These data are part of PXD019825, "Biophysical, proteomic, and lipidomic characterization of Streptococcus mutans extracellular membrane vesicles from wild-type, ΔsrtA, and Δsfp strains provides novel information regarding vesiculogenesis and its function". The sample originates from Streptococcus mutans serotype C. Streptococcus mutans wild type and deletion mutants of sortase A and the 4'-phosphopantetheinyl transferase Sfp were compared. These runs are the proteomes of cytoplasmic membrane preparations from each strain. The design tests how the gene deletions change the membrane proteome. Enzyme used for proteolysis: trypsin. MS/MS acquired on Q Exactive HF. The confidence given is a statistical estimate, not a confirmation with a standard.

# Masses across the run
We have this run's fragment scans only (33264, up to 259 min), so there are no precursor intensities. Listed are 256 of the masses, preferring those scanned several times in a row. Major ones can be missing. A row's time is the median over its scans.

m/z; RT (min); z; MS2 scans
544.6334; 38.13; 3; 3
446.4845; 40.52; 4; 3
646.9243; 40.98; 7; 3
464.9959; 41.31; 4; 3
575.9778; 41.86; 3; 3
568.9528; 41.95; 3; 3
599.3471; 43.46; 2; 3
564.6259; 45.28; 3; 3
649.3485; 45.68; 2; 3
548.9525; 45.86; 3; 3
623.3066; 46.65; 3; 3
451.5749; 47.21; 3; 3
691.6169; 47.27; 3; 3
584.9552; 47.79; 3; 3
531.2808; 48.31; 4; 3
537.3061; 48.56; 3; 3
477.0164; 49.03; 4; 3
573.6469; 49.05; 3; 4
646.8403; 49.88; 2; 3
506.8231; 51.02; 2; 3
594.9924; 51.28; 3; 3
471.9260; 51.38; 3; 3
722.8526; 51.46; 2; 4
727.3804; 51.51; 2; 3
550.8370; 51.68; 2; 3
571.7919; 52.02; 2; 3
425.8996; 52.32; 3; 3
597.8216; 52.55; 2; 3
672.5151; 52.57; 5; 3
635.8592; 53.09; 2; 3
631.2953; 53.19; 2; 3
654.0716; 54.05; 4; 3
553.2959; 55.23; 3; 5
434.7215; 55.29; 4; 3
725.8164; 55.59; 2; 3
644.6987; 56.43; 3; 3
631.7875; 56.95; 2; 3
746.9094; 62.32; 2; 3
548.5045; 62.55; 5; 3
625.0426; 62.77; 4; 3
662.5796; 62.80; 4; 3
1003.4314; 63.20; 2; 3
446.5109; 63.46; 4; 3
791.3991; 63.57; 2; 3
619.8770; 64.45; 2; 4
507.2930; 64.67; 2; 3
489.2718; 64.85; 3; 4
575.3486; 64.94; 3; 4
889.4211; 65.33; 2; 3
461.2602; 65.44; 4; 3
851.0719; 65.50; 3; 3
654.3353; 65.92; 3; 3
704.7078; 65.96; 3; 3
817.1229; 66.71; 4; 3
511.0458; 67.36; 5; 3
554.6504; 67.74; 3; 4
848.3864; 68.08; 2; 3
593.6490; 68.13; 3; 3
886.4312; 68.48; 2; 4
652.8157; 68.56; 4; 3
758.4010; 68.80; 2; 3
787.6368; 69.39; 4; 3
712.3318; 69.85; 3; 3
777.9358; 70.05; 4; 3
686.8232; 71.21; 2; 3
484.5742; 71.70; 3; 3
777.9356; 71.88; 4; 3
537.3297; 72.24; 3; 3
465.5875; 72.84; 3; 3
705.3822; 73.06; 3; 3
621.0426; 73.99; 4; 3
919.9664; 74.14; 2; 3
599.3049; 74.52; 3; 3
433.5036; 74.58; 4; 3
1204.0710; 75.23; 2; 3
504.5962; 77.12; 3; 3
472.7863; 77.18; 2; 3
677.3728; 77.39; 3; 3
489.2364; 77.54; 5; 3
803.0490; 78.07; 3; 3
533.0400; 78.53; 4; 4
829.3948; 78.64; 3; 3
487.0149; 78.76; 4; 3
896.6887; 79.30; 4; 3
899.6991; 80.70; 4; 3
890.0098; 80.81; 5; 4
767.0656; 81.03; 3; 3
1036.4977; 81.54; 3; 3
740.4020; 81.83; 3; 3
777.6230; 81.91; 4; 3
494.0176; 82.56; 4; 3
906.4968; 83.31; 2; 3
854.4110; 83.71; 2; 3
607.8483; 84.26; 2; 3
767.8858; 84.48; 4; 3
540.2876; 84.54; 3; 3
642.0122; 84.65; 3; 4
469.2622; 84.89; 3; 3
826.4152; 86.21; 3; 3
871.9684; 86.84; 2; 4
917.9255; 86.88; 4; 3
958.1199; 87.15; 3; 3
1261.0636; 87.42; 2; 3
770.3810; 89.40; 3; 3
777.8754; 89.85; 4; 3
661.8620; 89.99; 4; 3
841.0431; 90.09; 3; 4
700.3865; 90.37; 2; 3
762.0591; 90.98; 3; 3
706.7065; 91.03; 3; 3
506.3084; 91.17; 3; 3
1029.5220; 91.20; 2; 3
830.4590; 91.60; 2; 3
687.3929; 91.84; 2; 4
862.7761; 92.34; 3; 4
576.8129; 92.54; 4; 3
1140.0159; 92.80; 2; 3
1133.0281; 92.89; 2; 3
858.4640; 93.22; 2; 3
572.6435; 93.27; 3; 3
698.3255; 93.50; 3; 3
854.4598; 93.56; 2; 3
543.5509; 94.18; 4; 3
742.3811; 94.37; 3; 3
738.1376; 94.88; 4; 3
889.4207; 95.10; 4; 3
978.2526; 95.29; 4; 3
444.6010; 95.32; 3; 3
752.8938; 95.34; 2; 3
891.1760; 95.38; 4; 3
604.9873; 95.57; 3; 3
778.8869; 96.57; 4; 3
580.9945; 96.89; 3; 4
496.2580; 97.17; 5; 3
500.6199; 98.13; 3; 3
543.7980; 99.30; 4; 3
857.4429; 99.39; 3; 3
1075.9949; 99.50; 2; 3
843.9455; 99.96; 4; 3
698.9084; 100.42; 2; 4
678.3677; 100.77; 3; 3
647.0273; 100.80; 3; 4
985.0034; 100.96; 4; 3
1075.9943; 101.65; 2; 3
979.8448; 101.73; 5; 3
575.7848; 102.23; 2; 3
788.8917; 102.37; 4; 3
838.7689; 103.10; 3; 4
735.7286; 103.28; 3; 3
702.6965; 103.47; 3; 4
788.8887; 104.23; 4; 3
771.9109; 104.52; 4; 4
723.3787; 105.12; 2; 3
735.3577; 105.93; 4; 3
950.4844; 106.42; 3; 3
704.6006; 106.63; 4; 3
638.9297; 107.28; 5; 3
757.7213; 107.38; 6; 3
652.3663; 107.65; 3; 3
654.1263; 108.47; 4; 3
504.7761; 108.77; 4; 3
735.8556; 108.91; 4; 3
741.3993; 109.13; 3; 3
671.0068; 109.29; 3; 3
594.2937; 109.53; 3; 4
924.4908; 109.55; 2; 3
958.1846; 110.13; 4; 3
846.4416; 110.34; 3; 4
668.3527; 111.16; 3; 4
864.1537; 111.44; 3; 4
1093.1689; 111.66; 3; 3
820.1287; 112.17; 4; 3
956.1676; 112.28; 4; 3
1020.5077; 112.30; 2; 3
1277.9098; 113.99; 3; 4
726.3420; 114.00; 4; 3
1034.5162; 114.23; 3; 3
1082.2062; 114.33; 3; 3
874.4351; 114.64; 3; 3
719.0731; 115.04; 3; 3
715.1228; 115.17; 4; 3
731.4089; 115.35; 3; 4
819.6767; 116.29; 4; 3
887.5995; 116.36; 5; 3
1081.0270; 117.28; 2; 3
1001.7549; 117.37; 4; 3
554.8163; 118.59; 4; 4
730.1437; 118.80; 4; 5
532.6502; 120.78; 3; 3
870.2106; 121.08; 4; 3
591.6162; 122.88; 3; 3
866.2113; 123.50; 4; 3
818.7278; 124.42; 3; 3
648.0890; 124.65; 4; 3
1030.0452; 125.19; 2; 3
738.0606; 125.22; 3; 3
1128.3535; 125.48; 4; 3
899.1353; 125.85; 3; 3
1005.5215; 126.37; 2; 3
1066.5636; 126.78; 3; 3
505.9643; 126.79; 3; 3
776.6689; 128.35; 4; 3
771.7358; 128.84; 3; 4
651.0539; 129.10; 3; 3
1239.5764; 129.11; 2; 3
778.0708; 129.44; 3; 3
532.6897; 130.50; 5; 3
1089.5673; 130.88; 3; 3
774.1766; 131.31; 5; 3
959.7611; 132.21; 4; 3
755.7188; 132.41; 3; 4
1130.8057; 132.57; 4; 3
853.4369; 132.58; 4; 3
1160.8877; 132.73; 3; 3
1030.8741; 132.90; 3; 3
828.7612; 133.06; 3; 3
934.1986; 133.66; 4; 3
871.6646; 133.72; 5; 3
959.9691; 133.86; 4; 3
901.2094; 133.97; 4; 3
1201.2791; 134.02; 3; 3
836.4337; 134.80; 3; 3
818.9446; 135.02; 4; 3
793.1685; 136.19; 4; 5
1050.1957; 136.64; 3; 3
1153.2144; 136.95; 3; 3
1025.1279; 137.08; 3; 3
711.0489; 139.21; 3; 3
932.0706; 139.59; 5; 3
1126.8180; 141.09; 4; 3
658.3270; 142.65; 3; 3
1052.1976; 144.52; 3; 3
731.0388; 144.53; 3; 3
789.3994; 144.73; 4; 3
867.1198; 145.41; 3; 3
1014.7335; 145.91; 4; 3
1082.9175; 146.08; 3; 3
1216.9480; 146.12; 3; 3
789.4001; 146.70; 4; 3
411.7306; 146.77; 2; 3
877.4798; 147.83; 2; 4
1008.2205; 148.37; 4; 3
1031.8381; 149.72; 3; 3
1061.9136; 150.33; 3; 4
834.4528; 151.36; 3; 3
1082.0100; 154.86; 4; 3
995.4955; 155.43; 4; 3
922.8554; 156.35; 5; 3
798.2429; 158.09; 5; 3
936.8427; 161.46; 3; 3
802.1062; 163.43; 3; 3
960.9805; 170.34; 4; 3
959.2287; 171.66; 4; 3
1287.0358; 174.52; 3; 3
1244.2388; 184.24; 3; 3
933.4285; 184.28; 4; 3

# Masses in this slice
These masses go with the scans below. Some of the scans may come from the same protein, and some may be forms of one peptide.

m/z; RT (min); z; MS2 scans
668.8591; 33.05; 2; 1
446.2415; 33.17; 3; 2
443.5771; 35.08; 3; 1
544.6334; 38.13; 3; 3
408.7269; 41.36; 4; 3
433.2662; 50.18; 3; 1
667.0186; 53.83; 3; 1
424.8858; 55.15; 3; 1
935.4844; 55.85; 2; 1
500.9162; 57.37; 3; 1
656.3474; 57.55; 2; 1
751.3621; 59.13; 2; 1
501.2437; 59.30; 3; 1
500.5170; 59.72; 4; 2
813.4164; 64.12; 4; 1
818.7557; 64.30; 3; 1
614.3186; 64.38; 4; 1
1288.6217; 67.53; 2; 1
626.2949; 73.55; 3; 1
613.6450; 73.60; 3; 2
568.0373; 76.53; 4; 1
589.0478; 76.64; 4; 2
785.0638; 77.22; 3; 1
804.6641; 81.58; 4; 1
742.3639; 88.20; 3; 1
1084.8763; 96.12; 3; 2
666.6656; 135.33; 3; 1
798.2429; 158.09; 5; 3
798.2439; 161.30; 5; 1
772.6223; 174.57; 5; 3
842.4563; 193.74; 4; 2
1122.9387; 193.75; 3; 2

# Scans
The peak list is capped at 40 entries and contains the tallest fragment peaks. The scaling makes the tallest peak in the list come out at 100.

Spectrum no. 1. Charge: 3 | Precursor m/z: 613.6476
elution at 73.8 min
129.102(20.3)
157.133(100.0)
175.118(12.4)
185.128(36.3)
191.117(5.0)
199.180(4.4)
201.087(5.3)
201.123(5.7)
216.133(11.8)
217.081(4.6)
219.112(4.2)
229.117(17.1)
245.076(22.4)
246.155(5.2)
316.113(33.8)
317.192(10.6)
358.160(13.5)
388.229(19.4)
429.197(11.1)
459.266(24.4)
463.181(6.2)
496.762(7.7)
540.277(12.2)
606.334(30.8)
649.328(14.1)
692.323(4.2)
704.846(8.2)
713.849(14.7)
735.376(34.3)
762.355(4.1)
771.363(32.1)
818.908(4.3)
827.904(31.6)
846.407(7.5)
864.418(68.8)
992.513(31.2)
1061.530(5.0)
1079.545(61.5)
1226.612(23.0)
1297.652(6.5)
Top hit: AIIDEAFSKEEFAAAAR (almost certain)
From: L-lactate dehydrogenase (ldh, P26283)
Marked peaks:
mz,ion
157.133,a2
175.118,y1
185.128,b2
191.117,internal-AF-CO
201.087,internal-EA
201.123,internal-ID-CO
216.133,internal-SK
217.081,internal-DE-CO
219.112,internal-AF
229.117,internal-ID
245.076,internal-DE
246.155,y2
316.113,internal-DEA
317.192,y3
358.160,internal-IDE
388.229,y4
429.197,internal-IDEA
459.266,y5
463.181,internal-DEAF
496.762,y9++
540.277,y10++
606.334,y6
649.328,y12++
704.846,y13-H2O++
713.849,y13++
735.376,y7
762.355,y14-H2O++
771.363,y14++
827.904,y15++
846.407,y8-H2O
864.418,y8
992.513,y9
1061.530,y10-H2O
1079.545,y10
1226.612,y11
1297.652,y12

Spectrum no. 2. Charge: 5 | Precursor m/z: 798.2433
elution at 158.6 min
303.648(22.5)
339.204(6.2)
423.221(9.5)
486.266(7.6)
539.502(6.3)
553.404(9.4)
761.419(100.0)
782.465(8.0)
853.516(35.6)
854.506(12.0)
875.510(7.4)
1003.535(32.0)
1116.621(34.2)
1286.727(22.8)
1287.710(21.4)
Top hit: KVILVGDGAVGSSYAFALVNQGIAQELGIIEIPQLFEK (about even)
From: L-lactate dehydrogenase (ldh, P26283), if the peptide is right
Marked peaks:
mz,ion
423.221,y3
486.266,internal-PQLF
553.404,b5
761.419,y6
782.465,b8
853.516,b9
1003.535,y8
1116.621,y9
1286.727,y11

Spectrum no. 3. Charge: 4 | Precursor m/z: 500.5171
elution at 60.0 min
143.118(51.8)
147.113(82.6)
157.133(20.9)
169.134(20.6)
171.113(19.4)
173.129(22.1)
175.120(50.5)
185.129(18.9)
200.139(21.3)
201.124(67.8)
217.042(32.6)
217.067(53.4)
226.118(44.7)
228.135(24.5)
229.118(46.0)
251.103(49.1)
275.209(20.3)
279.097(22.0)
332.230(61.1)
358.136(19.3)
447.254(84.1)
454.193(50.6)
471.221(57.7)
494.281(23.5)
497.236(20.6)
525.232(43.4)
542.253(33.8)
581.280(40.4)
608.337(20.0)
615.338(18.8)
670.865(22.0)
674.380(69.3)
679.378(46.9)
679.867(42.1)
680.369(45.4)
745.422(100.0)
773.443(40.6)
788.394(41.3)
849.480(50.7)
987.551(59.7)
Top hit: N[+0.9840]GANLAVEEINKAGGIDGKK (more likely than not) / NGAN[+0.9840]LAVEEINKAGGIDGKK (less likely)
From: ABC transporter substrate-binding protein (IGS65_000420, A0AAX1K2I9)
Marked peaks for the first candidate:
mz,ion
143.118,internal-AV-CO
147.113,y1
157.133,internal-LA-CO
171.113,internal-AV
185.129,internal-LA
200.139,internal-KA
201.124,internal-VE-CO
228.135,internal-NL
229.118,internal-VE
275.209,y2
332.230,y3
358.136,b4
447.254,y4
454.193,b5-NH3
471.221,b5
494.281,y10++
525.232,b6-NH3
542.253,b6
615.338,y12++
670.865,y13-H2O++
674.380,y7
679.867,y13++
680.369,y13++ 13C
745.422,y8
987.551,y10

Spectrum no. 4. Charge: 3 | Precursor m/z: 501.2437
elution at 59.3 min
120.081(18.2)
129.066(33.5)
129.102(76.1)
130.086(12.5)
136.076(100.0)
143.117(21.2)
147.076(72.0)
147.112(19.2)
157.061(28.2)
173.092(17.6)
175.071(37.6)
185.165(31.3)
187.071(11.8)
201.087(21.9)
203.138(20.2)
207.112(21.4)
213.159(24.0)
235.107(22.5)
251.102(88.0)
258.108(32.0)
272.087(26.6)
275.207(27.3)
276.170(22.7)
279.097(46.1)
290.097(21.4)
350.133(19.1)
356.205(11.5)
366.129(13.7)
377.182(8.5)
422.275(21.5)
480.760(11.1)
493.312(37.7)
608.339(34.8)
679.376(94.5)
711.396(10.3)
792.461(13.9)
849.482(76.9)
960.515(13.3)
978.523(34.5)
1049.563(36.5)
Top hit: SSDYAQ[+0.9840]GIADAFKK (almost certain)
From: ABC transporter substrate-binding protein (IGS65_000420, A0AAX1K2I9)
Marked peaks:
mz,ion
120.081,F immonium
129.102,y1-H2O
130.086,y1-NH3
136.076,Y immonium
147.076,a2
147.112,y1
157.061,b2-H2O
173.092,internal-AQ[+0.9840]-CO
175.071,b2
187.071,internal-Q[+0.9840]G
201.087,internal-AQ[+0.9840]
207.112,internal-YA-CO
235.107,internal-YA
251.102,internal-DY-CO
258.108,internal-AQ[+0.9840]G
272.087,b3-H2O
275.207,y2
276.170,internal-FK
279.097,internal-DY
290.097,b3
350.133,internal-DYA
366.129,internal-SDY
422.275,y3
480.760,y9-H2O++
493.312,y4
608.339,y5
679.376,y6
792.461,y7
849.482,y8
960.515,y9-H2O
978.523,y9
1049.563,y10

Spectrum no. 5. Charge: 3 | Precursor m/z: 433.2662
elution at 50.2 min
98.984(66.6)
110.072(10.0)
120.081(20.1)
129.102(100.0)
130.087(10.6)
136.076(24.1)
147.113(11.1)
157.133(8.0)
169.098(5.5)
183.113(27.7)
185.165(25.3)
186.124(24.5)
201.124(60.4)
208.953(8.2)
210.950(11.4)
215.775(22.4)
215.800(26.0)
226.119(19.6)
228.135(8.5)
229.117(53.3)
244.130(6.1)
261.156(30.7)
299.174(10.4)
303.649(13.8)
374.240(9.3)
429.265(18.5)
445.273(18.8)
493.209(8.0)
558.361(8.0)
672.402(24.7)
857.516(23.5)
Top hit: LDLVGKNLAINK (almost certain)
From: L-lactate dehydrogenase (ldh, P26283)
Marked peaks:
mz,ion
129.102,y1-H2O
130.087,y1-NH3
147.113,y1
201.124,a2
229.117,b2
244.130,y2-NH3
261.156,y2
374.240,y3
429.265,y8++
445.273,y4
558.361,y5
672.402,y6
857.516,y8

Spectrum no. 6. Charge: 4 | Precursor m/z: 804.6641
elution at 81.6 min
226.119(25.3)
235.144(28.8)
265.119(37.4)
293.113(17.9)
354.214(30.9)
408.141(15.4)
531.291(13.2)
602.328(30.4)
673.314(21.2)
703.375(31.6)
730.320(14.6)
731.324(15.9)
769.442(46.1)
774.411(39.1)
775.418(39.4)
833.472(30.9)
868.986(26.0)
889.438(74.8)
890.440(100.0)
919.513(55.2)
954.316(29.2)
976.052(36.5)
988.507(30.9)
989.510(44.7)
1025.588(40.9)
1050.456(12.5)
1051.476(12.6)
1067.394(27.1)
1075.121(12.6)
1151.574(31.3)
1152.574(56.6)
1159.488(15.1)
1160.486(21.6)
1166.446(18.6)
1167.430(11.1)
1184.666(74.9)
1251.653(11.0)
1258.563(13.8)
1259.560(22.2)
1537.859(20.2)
Top hit: YEDC[+71.0371]ADADLVVITAGAPQKPGETRLDLVGK (less likely)
From: L-lactate dehydrogenase (ldh, P26283), if the peptide is right
Marked peaks:
mz,ion
226.119,internal-GAP
265.119,a2
293.113,b2
354.214,internal-PQK
408.141,b3
769.442,y14++
833.472,y16++
868.986,y17++
919.513,y18++
954.316,b8
976.052,y19++
1025.588,y20++
1067.394,b9
1075.121,y21++
1184.666,y11
1537.859,y14

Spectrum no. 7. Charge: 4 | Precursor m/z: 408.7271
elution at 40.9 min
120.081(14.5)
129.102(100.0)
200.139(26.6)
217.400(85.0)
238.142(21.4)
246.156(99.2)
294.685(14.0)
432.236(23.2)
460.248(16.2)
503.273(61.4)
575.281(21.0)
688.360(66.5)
Top hit: FRQALAEKLDVDAR (highly likely)
From: L-lactate dehydrogenase (ldh, P26283)
Marked peaks:
mz,ion
120.081,F immonium
246.156,y2
432.236,b3
460.248,y4
503.273,b4
575.281,y5
688.360,y6

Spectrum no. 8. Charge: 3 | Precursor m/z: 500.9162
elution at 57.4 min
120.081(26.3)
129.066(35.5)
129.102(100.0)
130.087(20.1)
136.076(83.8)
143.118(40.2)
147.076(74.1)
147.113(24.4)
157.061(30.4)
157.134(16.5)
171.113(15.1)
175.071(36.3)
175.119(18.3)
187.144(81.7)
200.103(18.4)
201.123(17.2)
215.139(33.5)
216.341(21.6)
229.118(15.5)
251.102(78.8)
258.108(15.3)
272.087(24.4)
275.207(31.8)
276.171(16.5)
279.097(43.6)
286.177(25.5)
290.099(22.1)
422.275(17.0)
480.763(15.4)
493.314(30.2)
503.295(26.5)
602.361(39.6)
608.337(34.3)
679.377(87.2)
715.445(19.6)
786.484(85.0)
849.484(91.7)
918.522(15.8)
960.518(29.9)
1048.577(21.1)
Relative to scan 4, the neutral mass is about 0.98 Da lighter. Shared peaks include scan 4's b3, y1, y2, y3, y4, y5, y6 and y8. Moved by the same mass: scan 4's y10 to 1048.577.
Top hit: SSDYAQGIADAFKK (almost certain)
From: ABC transporter substrate-binding protein (IGS65_000420, A0AAX1K2I9)
Marked peaks:
mz,ion
120.081,F immonium
129.102,y1-H2O
130.087,y1-NH3
136.076,Y immonium
143.118,internal-GI-CO
147.076,a2
147.113,y1
157.061,b2-H2O
171.113,internal-GI
175.071,b2
200.103,internal-AQ
251.102,internal-DY-CO
258.108,internal-ADA
272.087,b3-H2O
275.207,y2
276.171,internal-FK
279.097,internal-DY
290.099,b3
422.275,y3
480.763,y9-NH3++
493.314,y4
608.337,y5
679.377,y6
849.484,y8
960.518,y9-NH3
1048.577,y10

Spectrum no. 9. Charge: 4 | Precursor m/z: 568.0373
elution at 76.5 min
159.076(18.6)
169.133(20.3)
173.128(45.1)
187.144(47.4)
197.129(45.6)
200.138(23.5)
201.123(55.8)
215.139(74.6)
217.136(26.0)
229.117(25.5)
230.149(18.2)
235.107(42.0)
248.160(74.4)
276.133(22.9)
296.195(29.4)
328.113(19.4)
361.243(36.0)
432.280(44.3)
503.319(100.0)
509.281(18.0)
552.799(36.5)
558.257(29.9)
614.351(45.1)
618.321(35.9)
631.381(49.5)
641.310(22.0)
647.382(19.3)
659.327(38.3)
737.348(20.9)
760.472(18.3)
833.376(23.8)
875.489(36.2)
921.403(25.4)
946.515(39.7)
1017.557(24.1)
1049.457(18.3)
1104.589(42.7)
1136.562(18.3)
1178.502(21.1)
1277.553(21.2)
Top hit: ITVEDTFQAKDQDFQAALTK (highly likely)
From: ABC transporter substrate-binding protein (IGS65_000420, A0AAX1K2I9)
Marked peaks:
mz,ion
173.128,internal-TV-CO
187.144,a2
197.129,b2-H2O
200.138,internal-AK
201.123,internal-TV
215.139,b2
229.117,internal-VE
230.149,y2-H2O
248.160,y2
276.133,internal-FQ
296.195,b3-H2O
361.243,y3
432.280,y4
503.319,y5
614.351,y6-NH3
631.381,y6
641.310,b6-H2O
659.327,b6
737.348,b13-H2O++
1136.562,y10

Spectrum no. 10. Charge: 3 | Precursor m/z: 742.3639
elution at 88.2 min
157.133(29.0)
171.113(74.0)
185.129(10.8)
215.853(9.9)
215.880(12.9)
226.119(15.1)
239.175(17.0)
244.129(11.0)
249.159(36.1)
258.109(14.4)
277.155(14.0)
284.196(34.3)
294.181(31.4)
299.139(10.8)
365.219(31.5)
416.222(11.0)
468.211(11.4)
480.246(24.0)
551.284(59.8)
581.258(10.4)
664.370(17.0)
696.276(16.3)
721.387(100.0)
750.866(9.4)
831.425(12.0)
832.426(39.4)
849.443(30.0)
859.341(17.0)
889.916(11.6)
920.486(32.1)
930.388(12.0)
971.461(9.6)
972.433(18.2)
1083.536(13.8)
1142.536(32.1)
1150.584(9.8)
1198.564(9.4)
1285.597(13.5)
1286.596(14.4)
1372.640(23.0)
Top hit: VALYYDKSSDYAQGIADAFK (almost certain)
From: ABC transporter substrate-binding protein (IGS65_000420, A0AAX1K2I9)
Marked peaks:
mz,ion
157.133,internal-AL-CO
171.113,b2
185.129,internal-AL
244.129,internal-DK
258.109,internal-ADA
277.155,y2-NH3
284.196,b3
294.181,y2
365.219,y3
416.222,y8-H2O++
480.246,y4
551.284,y5
664.370,y6
721.387,y7
750.866,y14++
831.425,y8-H2O
832.426,y8-NH3
849.443,y8
889.916,y16++
920.486,y9
971.461,y17++
1083.536,y10
1142.536,b10
1198.564,y11
1285.597,y12
1286.596,y12 13C
1372.640,y13

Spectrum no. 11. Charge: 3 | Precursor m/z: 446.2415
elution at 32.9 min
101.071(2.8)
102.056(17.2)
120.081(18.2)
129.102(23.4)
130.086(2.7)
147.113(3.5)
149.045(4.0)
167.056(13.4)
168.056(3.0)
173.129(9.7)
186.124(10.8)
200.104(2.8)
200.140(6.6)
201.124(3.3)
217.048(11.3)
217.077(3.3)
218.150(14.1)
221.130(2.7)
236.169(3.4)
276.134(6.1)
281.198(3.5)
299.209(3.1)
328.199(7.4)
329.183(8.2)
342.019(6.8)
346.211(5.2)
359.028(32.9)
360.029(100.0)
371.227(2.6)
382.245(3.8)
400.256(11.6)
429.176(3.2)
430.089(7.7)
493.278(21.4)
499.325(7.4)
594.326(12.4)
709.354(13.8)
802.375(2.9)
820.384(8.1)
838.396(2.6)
Top hit: GKITVEDTFQAK (almost certain)
From: ABC transporter substrate-binding protein (IGS65_000420, A0AAX1K2I9)
Marked peaks:
mz,ion
101.071,Q immonium
102.056,E immonium
120.081,F immonium
129.102,y1-H2O
130.086,y1-NH3
147.113,y1
186.124,b2
200.140,y2-H2O
201.124,y2-NH3
218.150,y2
281.198,b3-H2O
299.209,b3
328.199,y3-H2O
329.183,y3-NH3
346.211,y3
382.245,b4-H2O
400.256,b4
493.278,y4
499.325,b5
594.326,y5
709.354,y6
820.384,y7-H2O
838.396,y7

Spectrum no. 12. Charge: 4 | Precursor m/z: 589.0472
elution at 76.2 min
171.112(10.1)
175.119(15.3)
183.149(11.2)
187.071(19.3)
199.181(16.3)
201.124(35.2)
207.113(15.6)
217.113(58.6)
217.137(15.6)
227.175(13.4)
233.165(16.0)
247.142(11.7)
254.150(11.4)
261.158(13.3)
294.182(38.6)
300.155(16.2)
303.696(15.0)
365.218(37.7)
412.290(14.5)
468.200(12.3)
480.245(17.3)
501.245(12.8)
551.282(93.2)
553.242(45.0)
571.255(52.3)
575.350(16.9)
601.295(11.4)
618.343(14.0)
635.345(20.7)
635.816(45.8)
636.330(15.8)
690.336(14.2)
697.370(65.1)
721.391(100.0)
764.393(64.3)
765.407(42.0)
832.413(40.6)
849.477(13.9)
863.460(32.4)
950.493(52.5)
Relative to scan 10, the neutral mass is about 128.09 Da heavier. Shared peaks include that scan's y2, y3, y4, y5 and y7. Moved by the same mass: that scan's b3 to 412.290 (b4 here).
Top hit: KVALYYDKSSDYAQGIADAFK (highly likely)
From: ABC transporter substrate-binding protein (IGS65_000420, A0AAX1K2I9)
Marked peaks:
mz,ion
294.182,y2
300.155,internal-IAD
365.218,y3
412.290,b4
480.245,y4
551.282,y5
575.350,b5
635.816,b11++
721.391,y7
832.413,y8-NH3

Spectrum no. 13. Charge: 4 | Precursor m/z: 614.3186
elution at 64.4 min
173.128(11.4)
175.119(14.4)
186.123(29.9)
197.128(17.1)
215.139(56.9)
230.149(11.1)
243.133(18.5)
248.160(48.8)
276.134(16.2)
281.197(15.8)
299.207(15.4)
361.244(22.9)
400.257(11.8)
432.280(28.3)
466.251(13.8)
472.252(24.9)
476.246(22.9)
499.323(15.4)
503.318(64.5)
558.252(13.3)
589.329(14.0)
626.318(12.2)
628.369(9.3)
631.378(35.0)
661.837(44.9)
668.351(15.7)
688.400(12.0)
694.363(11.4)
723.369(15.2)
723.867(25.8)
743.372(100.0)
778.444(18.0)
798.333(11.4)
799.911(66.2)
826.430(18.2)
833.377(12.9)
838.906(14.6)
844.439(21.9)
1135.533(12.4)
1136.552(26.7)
Against scan 9, the neutral mass is about 185.13 Da heavier. Shared peaks include scan 9's y2, y3, y4, y5, y6 and y10. Shifted by that mass: that scan's b2 to 400.257 (b4 here), b6 to 844.439 (b8 here).
Top hit: GKITVEDTFQAKDQDFQAALTK (almost certain)
From: ABC transporter substrate-binding protein (IGS65_000420, A0AAX1K2I9)
Marked peaks:
mz,ion
186.123,b2
197.128,internal-IT-H2O
215.139,internal-IT
230.149,y2-H2O
248.160,y2
276.134,internal-FQ
281.197,b3-H2O
299.207,b3
361.244,y3
400.257,b4
432.280,y4
499.323,b5
503.318,y5
628.369,b6
631.378,y6
668.351,y12++
723.369,y13-H2O++
723.867,y13-NH3++
778.444,y7
826.430,b8-H2O
838.906,b15++
844.439,b8
1136.552,y10

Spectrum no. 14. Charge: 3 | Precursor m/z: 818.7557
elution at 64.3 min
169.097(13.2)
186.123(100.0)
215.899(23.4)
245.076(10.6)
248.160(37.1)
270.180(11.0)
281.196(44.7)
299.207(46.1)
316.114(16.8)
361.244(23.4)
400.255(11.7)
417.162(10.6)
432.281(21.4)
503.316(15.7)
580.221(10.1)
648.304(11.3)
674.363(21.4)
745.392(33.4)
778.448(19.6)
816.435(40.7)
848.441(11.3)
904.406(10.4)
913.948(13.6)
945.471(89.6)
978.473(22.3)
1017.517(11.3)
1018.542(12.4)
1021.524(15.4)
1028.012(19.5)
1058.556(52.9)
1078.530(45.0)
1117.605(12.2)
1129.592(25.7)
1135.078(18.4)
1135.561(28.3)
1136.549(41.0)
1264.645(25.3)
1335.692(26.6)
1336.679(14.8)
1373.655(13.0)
Same neutral mass as scan 13, at another charge and at about the same time. The peaks in common include scan 13's b3, b4, y2, y3, y4, y5, y7 and y10.
Top hit: GKITVEDTFQAKDQDFQAALTK (almost certain)
From: ABC transporter substrate-binding protein (IGS65_000420, A0AAX1K2I9)
Marked peaks:
mz,ion
169.097,b2-NH3
186.123,b2
245.076,internal-ED
248.160,y2
281.196,b3-H2O
299.207,b3
361.244,y3
400.255,b4
432.281,y4
503.316,y5
778.448,y7
913.948,y16++
978.473,y17++
1021.524,y9
1028.012,y18++
1078.530,y19++
1135.078,y20++
1136.549,y10
1264.645,y11
1335.692,y12

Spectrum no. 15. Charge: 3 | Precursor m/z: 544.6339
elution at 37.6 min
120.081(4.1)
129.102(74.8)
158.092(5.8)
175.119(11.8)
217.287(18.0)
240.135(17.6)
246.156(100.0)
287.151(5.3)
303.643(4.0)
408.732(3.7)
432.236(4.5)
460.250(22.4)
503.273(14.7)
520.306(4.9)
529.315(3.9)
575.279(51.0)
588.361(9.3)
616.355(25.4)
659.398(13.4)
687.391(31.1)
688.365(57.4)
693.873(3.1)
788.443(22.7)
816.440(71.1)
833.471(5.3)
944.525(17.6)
The same neutral mass as scan 7, at another charge, but 3 min earlier. Shared peaks include that scan's b3, b4, y2, y4, y5 and y6.
Top hit: FRQALAEKLDVDAR (almost certain)
From: L-lactate dehydrogenase (ldh, P26283)
Marked peaks:
mz,ion
120.081,F immonium
158.092,y1-NH3
175.119,y1
246.156,y2
287.151,b2-NH3
408.732,y7++
432.236,b3
460.250,y4
503.273,b4
520.306,b9-H2O++
529.315,b9++
575.279,y5
588.361,a5
616.355,b5
659.398,a6
687.391,b6
688.365,y6
693.873,b12++
788.443,a7
816.440,b7
944.525,b8

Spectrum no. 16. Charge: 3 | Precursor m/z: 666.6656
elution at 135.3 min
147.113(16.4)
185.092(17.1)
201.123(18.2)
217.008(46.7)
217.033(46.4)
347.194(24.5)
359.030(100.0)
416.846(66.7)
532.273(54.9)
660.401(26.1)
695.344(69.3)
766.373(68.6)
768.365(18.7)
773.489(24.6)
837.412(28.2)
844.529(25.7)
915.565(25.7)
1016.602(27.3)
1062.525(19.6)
Top hit: IGYNLELSGDVAAYGQAEK (highly likely)
From: ABC transporter substrate-binding protein (IGS65_000420, A0AAX1K2I9)
Marked peaks:
mz,ion
147.113,y1
347.194,y3
532.273,y5
695.344,y6
766.373,y7
837.412,y8
1062.525,b10

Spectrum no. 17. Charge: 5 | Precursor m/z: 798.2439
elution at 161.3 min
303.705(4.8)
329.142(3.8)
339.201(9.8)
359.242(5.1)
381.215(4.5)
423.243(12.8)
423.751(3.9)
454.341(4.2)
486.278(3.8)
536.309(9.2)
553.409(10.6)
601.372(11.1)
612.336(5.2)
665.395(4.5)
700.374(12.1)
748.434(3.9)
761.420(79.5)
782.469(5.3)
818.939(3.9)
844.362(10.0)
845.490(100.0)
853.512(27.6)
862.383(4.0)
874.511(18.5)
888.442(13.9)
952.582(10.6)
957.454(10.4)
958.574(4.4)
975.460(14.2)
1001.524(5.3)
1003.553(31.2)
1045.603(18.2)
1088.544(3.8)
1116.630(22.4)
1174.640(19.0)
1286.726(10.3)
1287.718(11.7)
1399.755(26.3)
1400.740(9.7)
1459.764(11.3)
Top hit: KVILVGDGAVGSSYAFALVNQGIAQELGIIEIPQLFEK (highly likely)
From: L-lactate dehydrogenase (ldh, P26283)
Marked peaks:
mz,ion
339.201,internal-IPQ
381.215,y6++
454.341,b4
536.309,y4
553.409,b5
700.374,b15-H2O++
761.420,y6
782.469,b8
853.512,b9
874.511,y7
952.582,b10
1003.553,y8
1116.630,y9
1286.726,y11
1287.718,y11 13C
1399.755,b15-H2O
1400.740,b15-NH3
Likely interfering peptide: AATTTDSDVIITEVGGTVGDIESLPFLEALR, charge 4, m/z 798.41; its peaks: y3 359.242, y6 748.434, y7 845.490, b9 862.383, y8 958.574, b10 975.460, y9 1045.603, b11 1088.544

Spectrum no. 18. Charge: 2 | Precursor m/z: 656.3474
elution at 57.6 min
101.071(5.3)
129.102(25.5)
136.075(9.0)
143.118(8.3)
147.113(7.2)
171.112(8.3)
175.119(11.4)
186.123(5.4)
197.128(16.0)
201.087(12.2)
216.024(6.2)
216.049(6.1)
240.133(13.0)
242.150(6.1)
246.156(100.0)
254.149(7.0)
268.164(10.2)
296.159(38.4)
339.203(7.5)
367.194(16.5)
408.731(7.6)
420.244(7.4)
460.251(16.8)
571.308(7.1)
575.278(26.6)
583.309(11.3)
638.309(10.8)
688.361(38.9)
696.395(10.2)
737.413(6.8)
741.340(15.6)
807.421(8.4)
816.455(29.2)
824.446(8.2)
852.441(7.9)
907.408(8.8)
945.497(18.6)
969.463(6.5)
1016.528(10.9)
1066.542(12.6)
Compared with scan 7, the neutral mass is about 320.20 Da lighter. The peaks in common include scan 7's y2, y4, y5 and y6.
Top hit: [-17.0265]-QALAEKLDVDAR (almost certain)
From: L-lactate dehydrogenase (ldh, P26283)
Marked peaks:
mz,ion
101.071,Q immonium
175.119,y1
201.087,internal-AE
246.156,y2
268.164,a3
296.159,b3
339.203,a4
367.194,b4
408.731,y7++
460.251,y4
575.278,y5
688.361,y6
737.413,b7
816.455,y7
824.446,a8
852.441,b8
945.497,y8
1016.528,y9
1066.542,b10

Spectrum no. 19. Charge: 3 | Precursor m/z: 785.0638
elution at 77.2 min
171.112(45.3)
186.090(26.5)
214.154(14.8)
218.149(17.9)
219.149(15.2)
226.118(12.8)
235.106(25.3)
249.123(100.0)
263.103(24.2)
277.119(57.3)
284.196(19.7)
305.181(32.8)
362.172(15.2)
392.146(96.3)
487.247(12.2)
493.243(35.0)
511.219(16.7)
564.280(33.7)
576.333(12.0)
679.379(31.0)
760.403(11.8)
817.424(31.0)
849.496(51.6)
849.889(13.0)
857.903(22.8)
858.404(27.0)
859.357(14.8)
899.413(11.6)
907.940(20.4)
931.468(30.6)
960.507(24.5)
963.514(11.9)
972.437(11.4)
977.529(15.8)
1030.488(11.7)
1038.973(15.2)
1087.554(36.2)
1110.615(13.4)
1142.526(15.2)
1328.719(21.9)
Relative to scan 10, the neutral mass is about 128.10 Da heavier. The peaks in common include scan 10's b2, b3 and b10. Moved by the same mass: scan 10's y5 to 679.379 (y6 here), y7 to 849.496 (y8 here), y8 to 977.529 (y9 here).
Top hit: VALYYDKSSDYAQGIADAFKK (highly likely)
From: ABC transporter substrate-binding protein (IGS65_000420, A0AAX1K2I9)
Marked peaks:
mz,ion
171.112,b2
284.196,b3
679.379,y6
849.496,y8
960.507,y9-NH3
977.529,y9
1142.526,b10
Likely interfering peptide: FEDFVFNDNHGVNGPVAGMSAK, charge 3, m/z 784.69; its peaks: y2 218.149, b2 277.119, y3 305.181, b3 392.146, y5 493.243, y6 564.280, y8 760.403, y9 817.424, y10 931.468, y12 1087.554

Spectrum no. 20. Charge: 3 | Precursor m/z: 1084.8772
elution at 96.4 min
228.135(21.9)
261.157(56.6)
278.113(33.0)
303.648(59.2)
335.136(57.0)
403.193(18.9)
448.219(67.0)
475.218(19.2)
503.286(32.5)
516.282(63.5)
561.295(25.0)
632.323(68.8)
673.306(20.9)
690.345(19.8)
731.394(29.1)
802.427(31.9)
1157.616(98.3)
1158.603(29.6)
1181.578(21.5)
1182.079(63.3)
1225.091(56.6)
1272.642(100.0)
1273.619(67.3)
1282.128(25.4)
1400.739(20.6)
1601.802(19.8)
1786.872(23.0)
Top hit: IGYNLELSGDVAAYGQAEKN[+0.9840]GANLAVEEINK picked at isotope +1 (more likely than not) / IGYNLELSGDVAAYGQAEKNGAN[+0.9840]LAVEEINK picked at isotope +1 (less likely)
From: ABC transporter substrate-binding protein (IGS65_000420, A0AAX1K2I9)
Marked peaks for the first candidate:
mz,ion
228.135,internal-NL
261.157,y2
278.113,internal-YN
335.136,internal-GYN
448.219,b4
503.286,y4
632.323,y5
690.345,b6
731.394,y6
802.427,y7
1157.616,y11
1181.578,y23++
1182.079,y23++ 13C
1225.091,y24++
1272.642,y12
1400.739,y13

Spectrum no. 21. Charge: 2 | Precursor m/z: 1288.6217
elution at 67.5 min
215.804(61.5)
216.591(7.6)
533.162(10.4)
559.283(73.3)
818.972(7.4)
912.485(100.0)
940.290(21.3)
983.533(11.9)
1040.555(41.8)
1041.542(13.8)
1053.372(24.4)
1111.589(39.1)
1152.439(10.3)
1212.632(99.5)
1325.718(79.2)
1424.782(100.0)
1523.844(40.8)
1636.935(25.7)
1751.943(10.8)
Top hit: YEDC[+57.0215]ADADLVVITAGAPQKPGETR (highly likely)
From: L-lactate dehydrogenase (ldh, P26283)
Marked peaks:
mz,ion
559.283,y5
818.972,y16++
912.485,y8
940.290,b8
983.533,y9
1040.555,y10
1053.372,b9
1111.589,y11
1152.439,b10
1212.632,y12
1325.718,y13
1424.782,y14
1523.844,y15
1636.935,y16
1751.943,y17

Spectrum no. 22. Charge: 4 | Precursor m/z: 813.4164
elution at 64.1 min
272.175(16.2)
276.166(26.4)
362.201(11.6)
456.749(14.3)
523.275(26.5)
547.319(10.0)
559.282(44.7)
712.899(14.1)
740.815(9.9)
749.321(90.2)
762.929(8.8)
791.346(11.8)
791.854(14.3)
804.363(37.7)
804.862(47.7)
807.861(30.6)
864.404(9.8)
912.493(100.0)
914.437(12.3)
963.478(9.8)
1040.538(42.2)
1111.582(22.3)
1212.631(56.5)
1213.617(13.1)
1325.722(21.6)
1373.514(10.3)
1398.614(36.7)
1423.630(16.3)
Compared with scan 21, this peptide measures about 674.41 Da heavier. Recurring here: that scan's y5, y8, y10, y11, y12 and y13.
Top hit: KIYAAKYEDC[+57.0215]ADADLVVITAGAPQKPGETR (highly likely)
From: L-lactate dehydrogenase (ldh, P26283)
Marked peaks:
mz,ion
276.166,y2
456.749,y8++
547.319,b5
559.282,y5
712.899,y14++
807.861,b14++
864.404,b15++
912.493,y8
963.478,b17++
1040.538,y10
1111.582,y11
1212.631,y12
1325.722,y13

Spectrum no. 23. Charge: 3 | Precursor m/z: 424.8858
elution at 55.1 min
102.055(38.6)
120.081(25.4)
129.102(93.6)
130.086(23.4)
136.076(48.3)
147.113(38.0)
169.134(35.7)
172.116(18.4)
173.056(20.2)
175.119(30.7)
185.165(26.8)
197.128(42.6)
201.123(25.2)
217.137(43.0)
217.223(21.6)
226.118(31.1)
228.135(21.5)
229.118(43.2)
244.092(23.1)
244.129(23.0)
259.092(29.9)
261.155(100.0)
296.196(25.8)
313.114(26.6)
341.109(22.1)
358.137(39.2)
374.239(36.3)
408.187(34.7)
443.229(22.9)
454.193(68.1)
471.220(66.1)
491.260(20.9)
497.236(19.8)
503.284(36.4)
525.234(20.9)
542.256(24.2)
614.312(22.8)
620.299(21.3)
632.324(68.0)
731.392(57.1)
Top hit: N[+0.9840]GANLAVEEINK (almost certain)
From: ABC transporter substrate-binding protein (IGS65_000420, A0AAX1K2I9)
Marked peaks:
mz,ion
102.055,E immonium
129.102,y1-H2O
130.086,y1-NH3
147.113,y1
173.056,b2
201.123,internal-VE-CO
228.135,internal-NL
229.118,internal-VE
244.092,b3
244.129,y2-NH3
259.092,internal-EE
261.155,y2
341.109,b4-NH3
358.137,b4
374.239,y3
454.193,b5-NH3
471.220,b5
503.284,y4
525.234,b6-NH3
542.256,b6
614.312,y5-H2O
632.324,y5
731.392,y6

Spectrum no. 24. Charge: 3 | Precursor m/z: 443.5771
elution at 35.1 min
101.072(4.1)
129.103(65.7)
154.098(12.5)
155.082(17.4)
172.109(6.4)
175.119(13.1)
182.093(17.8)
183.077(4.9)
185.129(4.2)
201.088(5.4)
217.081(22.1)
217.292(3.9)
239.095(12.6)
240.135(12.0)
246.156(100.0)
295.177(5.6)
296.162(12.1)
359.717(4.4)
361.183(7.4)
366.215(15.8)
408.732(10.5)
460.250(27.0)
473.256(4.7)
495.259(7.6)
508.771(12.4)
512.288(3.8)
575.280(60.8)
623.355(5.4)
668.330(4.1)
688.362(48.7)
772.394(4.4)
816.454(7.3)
Relative to scan 18, this peptide measures about 17.03 Da heavier. Recurring here: scan 18's y1, y2, y4, y5, y6, y7 and y7++.
Top hit: QALAEKLDVDAR (almost certain)
From: L-lactate dehydrogenase (ldh, P26283)
Marked peaks:
mz,ion
101.072,a1
172.109,a2
175.119,y1
182.093,b2-H2O
183.077,b2-NH3
185.129,internal-AL
201.088,internal-AE
246.156,y2
295.177,b3-H2O
296.162,b3-NH3
361.183,y3
366.215,b4-H2O
408.732,y7++
460.250,y4
473.256,y8++
495.259,b5-H2O
508.771,y9++
575.280,y5
623.355,b6-H2O
688.362,y6
816.454,y7

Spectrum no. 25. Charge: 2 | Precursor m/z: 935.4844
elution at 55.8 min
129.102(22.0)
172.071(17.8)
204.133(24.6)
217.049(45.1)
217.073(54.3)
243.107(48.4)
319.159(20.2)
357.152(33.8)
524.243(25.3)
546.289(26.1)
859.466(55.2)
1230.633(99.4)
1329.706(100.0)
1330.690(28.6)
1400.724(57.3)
Top hit: NGANLAVEEINKAGGIDGK (almost certain)
From: ABC transporter substrate-binding protein (IGS65_000420, A0AAX1K2I9)
Marked peaks:
mz,ion
129.102,y1-H2O
172.071,b2
204.133,y2
243.107,b3
319.159,y3
357.152,b4
524.243,b6-NH3
546.289,y6
859.466,y9
1230.633,y12
1329.706,y13
1400.724,y14

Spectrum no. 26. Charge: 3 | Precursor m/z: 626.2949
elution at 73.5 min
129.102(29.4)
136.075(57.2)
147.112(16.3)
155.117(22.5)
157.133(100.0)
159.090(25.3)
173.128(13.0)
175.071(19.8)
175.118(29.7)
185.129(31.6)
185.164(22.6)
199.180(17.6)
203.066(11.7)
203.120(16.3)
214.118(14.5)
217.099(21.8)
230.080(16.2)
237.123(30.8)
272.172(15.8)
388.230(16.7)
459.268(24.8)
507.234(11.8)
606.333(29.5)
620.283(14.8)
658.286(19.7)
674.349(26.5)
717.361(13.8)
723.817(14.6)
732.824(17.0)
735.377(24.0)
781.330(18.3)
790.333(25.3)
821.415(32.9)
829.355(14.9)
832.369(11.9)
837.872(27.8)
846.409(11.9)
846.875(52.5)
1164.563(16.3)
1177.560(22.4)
Against scan 1, this peptide measures about 37.94 Da heavier. The peaks in common include scan 1's b2, y1, y4, y5, y6 and y7. Shifted by that mass, divided by the ion's charge: scan 1's y13++ to 732.824, y14++ to 790.333, y15++ to 846.875.
Top hit: AIIDEAFSKEEFAAAAR with a calcium ion in place of two protons (+37.947 Da) (unlocalised) (highly likely)
From: L-lactate dehydrogenase (ldh, P26283)
Marked peaks:
mz,ion
157.133,a2
175.118,y1
185.129,b2
214.118,internal-AAA
388.230,y4
459.268,y5
507.234,b9++
606.333,y6
717.361,y7-H2O
723.817,y13-H2O++
732.824,y13++
735.377,y7
781.330,y14-H2O++
790.333,y14++
837.872,y15-H2O++
846.409,y8-H2O
846.875,y15++

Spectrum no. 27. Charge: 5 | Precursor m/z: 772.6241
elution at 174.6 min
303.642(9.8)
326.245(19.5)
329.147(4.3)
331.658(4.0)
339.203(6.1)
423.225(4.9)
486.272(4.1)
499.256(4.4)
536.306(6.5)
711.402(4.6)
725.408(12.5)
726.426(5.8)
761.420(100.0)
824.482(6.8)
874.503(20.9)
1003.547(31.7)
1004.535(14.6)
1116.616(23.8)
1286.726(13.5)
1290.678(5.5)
Relative to scan 17, the neutral mass is about 128.10 Da lighter. The peaks in common include that scan's y4, y6, y7, y8, y9 and y11. Shifted by that mass: scan 17's b4 to 326.245 (b3 here), b9 to 725.408 (b8 here), b10 to 824.482 (b9 here).
Top hit: VILVGDGAVGSSYAFALVNQGIAQELGIIEIPQLFEK (highly likely)
From: L-lactate dehydrogenase (ldh, P26283)
Marked peaks:
mz,ion
326.245,b3
329.147,internal-AQE
339.203,internal-IPQ
423.225,y3
486.272,internal-PQLF
536.306,y4
725.408,b8
761.420,y6
824.482,b9
874.503,y7
1003.547,y8
1116.616,y9
1286.726,y11

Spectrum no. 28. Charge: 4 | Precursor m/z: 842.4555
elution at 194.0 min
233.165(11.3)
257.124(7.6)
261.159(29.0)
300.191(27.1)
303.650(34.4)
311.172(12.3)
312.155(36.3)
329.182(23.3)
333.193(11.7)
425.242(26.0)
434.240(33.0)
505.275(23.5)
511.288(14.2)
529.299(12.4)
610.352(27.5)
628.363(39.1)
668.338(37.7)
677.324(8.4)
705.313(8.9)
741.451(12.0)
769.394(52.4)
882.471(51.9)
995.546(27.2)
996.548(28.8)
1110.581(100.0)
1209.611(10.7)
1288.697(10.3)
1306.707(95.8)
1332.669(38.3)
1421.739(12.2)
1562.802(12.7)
Top hit: SIVTQVIESGFNGIFLVAANPVDILTYATWK (almost certain)
From: L-lactate dehydrogenase (ldh, P26283)
Marked peaks:
mz,ion
233.165,internal-IF-CO
257.124,internal-AAN
261.159,internal-IF
300.191,b3
311.172,internal-NPV
312.155,internal-PVD
329.182,internal-VTQ
333.193,y2
425.242,internal-PVDI
434.240,y3
505.275,y4
511.288,b5-H2O
529.299,b5
610.352,b6-H2O
628.363,b6
668.338,y5
741.451,b7
769.394,y6
882.471,y7
995.546,y8
996.548,b10-H2O
1110.581,y9
1288.697,y11-H2O
1306.707,y11
1332.669,b13
1562.802,y14

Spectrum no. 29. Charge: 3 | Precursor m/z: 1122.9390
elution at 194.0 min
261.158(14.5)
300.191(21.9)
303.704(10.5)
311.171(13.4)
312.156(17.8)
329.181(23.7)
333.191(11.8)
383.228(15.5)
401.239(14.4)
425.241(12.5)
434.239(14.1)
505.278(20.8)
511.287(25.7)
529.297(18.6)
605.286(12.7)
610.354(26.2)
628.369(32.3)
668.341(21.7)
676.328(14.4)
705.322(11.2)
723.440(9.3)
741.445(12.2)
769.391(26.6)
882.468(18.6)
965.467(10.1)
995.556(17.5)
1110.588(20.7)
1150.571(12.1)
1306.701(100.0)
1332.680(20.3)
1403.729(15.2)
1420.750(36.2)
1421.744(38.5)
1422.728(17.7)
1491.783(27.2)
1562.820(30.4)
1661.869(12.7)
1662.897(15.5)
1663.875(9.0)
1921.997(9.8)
Same neutral mass as scan 28, at another charge and at about the same time. The peaks in common include scan 28's y4, y5, y6, y7, y8, y9, y11 and y14.
Top hit: SIVTQVIESGFNGIFLVAANPVDILTYATWK (almost certain)
From: L-lactate dehydrogenase (ldh, P26283)
Marked peaks:
mz,ion
261.158,internal-IF
300.191,b3
311.171,internal-NPV
312.156,internal-PVD
329.181,internal-VTQ
333.191,y2
383.228,b4-H2O
401.239,b4
425.241,internal-PVDI
434.239,y3
505.278,y4
511.287,b5-H2O
529.297,b5
610.354,b6-H2O
628.369,b6
668.341,y5
723.440,b7-H2O
741.445,b7
769.391,y6
882.468,y7
995.556,y8
1110.588,y9
1306.701,y11
1332.680,b13
1403.729,y12-NH3
1420.750,y12
1421.744,y12 13C
1491.783,y13
1562.820,y14
1661.869,y15

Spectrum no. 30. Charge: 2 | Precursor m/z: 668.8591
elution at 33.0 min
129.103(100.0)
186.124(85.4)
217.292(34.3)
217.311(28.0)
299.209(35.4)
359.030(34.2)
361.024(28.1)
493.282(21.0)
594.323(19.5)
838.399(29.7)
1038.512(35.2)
Same neutral mass as scan 11, in a different charge state and at about the same time. Recurring here: scan 11's b2, b3, y4, y5 and y7.
Top hit: GKITVEDTFQAK (highly likely)
From: ABC transporter substrate-binding protein (IGS65_000420, A0AAX1K2I9)
Marked peaks:
mz,ion
129.103,y1-H2O
186.124,b2
299.209,b3
493.282,y4
594.323,y5
838.399,y7
1038.512,y9

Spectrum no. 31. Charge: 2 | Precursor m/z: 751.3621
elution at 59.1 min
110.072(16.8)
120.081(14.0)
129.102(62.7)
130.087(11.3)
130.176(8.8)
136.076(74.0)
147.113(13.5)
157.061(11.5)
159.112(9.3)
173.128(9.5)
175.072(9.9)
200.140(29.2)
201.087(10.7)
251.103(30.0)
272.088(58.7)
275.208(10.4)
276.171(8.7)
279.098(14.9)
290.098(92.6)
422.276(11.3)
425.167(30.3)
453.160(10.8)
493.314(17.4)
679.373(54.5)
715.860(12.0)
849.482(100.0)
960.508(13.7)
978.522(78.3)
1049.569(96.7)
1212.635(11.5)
Same neutral mass as scan 4, at another charge and at about the same time. Shared peaks include that scan's y1, y2, y3, y4, y6, y8, y9 and y10.
Top hit: SSDYAQ[+0.9840]GIADAFKK (almost certain)
From: ABC transporter substrate-binding protein (IGS65_000420, A0AAX1K2I9)
Marked peaks:
mz,ion
120.081,F immonium
129.102,y1-H2O
130.087,y1-NH3
136.076,Y immonium
147.113,y1
157.061,b2-H2O
175.072,b2
201.087,internal-AQ[+0.9840]
251.103,internal-DY-CO
272.088,b3-H2O
275.208,y2
276.171,internal-FK
279.098,internal-DY
290.098,b3
422.276,y3
425.167,a4
453.160,b4
493.314,y4
679.373,y6
849.482,y8
960.508,y9-H2O
978.522,y9
1049.569,y10
1212.635,y11

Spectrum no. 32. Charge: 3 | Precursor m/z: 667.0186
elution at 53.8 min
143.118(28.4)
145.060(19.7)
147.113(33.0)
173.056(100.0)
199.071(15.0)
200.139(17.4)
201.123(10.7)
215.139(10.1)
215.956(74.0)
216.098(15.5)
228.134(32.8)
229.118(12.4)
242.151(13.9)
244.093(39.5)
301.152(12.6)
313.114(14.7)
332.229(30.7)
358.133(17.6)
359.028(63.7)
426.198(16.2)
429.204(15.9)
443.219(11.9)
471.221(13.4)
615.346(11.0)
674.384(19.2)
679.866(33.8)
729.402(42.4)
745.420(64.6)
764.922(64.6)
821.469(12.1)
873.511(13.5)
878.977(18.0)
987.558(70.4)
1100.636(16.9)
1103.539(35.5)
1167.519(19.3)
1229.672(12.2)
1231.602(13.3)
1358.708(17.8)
Compared with scan 23, this peptide measures about 726.40 Da heavier. The peaks in common include that scan's b2, b3, b4, b5 and y1. Shifted by that mass: that scan's y2 to 987.558 (y10 here), y3 to 1100.636 (y11 here), y4 to 1229.672 (y12 here).
Top hit: N[+0.9840]GANLAVEEINKAGGIDGKK (highly likely)
From: ABC transporter substrate-binding protein (IGS65_000420, A0AAX1K2I9)
Marked peaks:
mz,ion
145.060,a2
147.113,y1
173.056,b2
200.139,internal-KA
201.123,internal-VE-CO
216.098,a3
228.134,internal-NL
229.118,internal-VE
244.093,b3
301.152,internal-DGK
332.229,y3
358.133,b4
471.221,b5
615.346,y12++
674.384,y7
679.866,y13++
729.402,y14++
745.420,y8
764.922,y15++
821.469,y16++
873.511,y9
987.558,y10
1100.636,y11
1229.672,y12

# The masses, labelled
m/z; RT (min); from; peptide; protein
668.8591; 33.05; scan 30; GKITVEDTFQAK; ABC transporter substrate-binding protein (A0AAX1K2I9)
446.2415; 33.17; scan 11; GKITVEDTFQAK; ABC transporter substrate-binding protein (A0AAX1K2I9)
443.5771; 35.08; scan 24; QALAEKLDVDAR; ldh
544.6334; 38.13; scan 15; FRQALAEKLDVDAR; ldh
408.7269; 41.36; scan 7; FRQALAEKLDVDAR; ldh
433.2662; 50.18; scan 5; LDLVGKNLAINK; ldh
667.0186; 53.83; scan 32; N[+0.9840]GANLAVEEINKAGGIDGKK; ABC transporter substrate-binding protein (A0AAX1K2I9)
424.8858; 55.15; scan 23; N[+0.9840]GANLAVEEINK; ABC transporter substrate-binding protein (A0AAX1K2I9)
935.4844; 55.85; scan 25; NGANLAVEEINKAGGIDGK; ABC transporter substrate-binding protein (A0AAX1K2I9)
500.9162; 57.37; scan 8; SSDYAQGIADAFKK; ABC transporter substrate-binding protein (A0AAX1K2I9)
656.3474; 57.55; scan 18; [-17.0265]-QALAEKLDVDAR; ldh
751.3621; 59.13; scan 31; SSDYAQ[+0.9840]GIADAFKK; ABC transporter substrate-binding protein (A0AAX1K2I9)
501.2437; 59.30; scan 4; SSDYAQ[+0.9840]GIADAFKK; ABC transporter substrate-binding protein (A0AAX1K2I9)
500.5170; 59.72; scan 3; N[+0.9840]GANLAVEEINKAGGIDGKK (site uncertain); ABC transporter substrate-binding protein (A0AAX1K2I9)
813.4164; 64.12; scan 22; KIYAAKYEDC[+57.0215]ADADLVVITAGAPQKPGETR; ldh
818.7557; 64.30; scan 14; GKITVEDTFQAKDQDFQAALTK; ABC transporter substrate-binding protein (A0AAX1K2I9)
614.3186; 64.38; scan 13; GKITVEDTFQAKDQDFQAALTK; ABC transporter substrate-binding protein (A0AAX1K2I9)
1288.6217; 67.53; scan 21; YEDC[+57.0215]ADADLVVITAGAPQKPGETR; ldh
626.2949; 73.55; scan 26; AIIDEAFSKEEFAAAAR, carrying a calcium ion in place of two protons (+37.947 Da) at an undetermined site; ldh
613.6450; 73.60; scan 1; AIIDEAFSKEEFAAAAR; ldh
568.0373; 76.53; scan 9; ITVEDTFQAKDQDFQAALTK; ABC transporter substrate-binding protein (A0AAX1K2I9)
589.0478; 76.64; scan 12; KVALYYDKSSDYAQGIADAFK; ABC transporter substrate-binding protein (A0AAX1K2I9)
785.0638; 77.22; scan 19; VALYYDKSSDYAQGIADAFKK; ABC transporter substrate-binding protein (A0AAX1K2I9)
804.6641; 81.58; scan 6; YEDC[+71.0371]ADADLVVITAGAPQKPGETRLDLVGK (only a guess); ldh, if the peptide is right
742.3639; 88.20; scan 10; VALYYDKSSDYAQGIADAFK; ABC transporter substrate-binding protein (A0AAX1K2I9)
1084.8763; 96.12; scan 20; IGYNLELSGDVAAYGQAEKN[+0.9840]GANLAVEEINK picked at isotope +1 (uncertain); ABC transporter substrate-binding protein (A0AAX1K2I9)
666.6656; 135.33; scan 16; IGYNLELSGDVAAYGQAEK; ABC transporter substrate-binding protein (A0AAX1K2I9)
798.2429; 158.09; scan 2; KVILVGDGAVGSSYAFALVNQGIAQELGIIEIPQLFEK (uncertain); ldh, if the peptide is right
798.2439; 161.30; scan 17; KVILVGDGAVGSSYAFALVNQGIAQELGIIEIPQLFEK; ldh
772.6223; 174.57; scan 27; VILVGDGAVGSSYAFALVNQGIAQELGIIEIPQLFEK; ldh
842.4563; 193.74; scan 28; SIVTQVIESGFNGIFLVAANPVDILTYATWK; ldh
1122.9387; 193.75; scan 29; SIVTQVIESGFNGIFLVAANPVDILTYATWK; ldh

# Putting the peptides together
- Scans 1, 5, 7, 15, 17, 18, 21, 22, 24, 26, 27, 28 and 29: 9 peptides of L-lactate dehydrogenase (ldh, P26283). These scans cover residues 9-46, 65-137, 158-171 and 311-327 of its 328 residues. Scans 2 and 6 may belong here too.
- Scans 3, 4, 8, 9, 10, 11, 12, 13, 14, 16, 19, 20, 23, 25, 30, 31 and 32: 12 peptides of ABC transporter substrate-binding protein (IGS65_000420, A0AAX1K2I9). These scans cover residues 42-80, 181-202 and 206-227 of its 390 residues.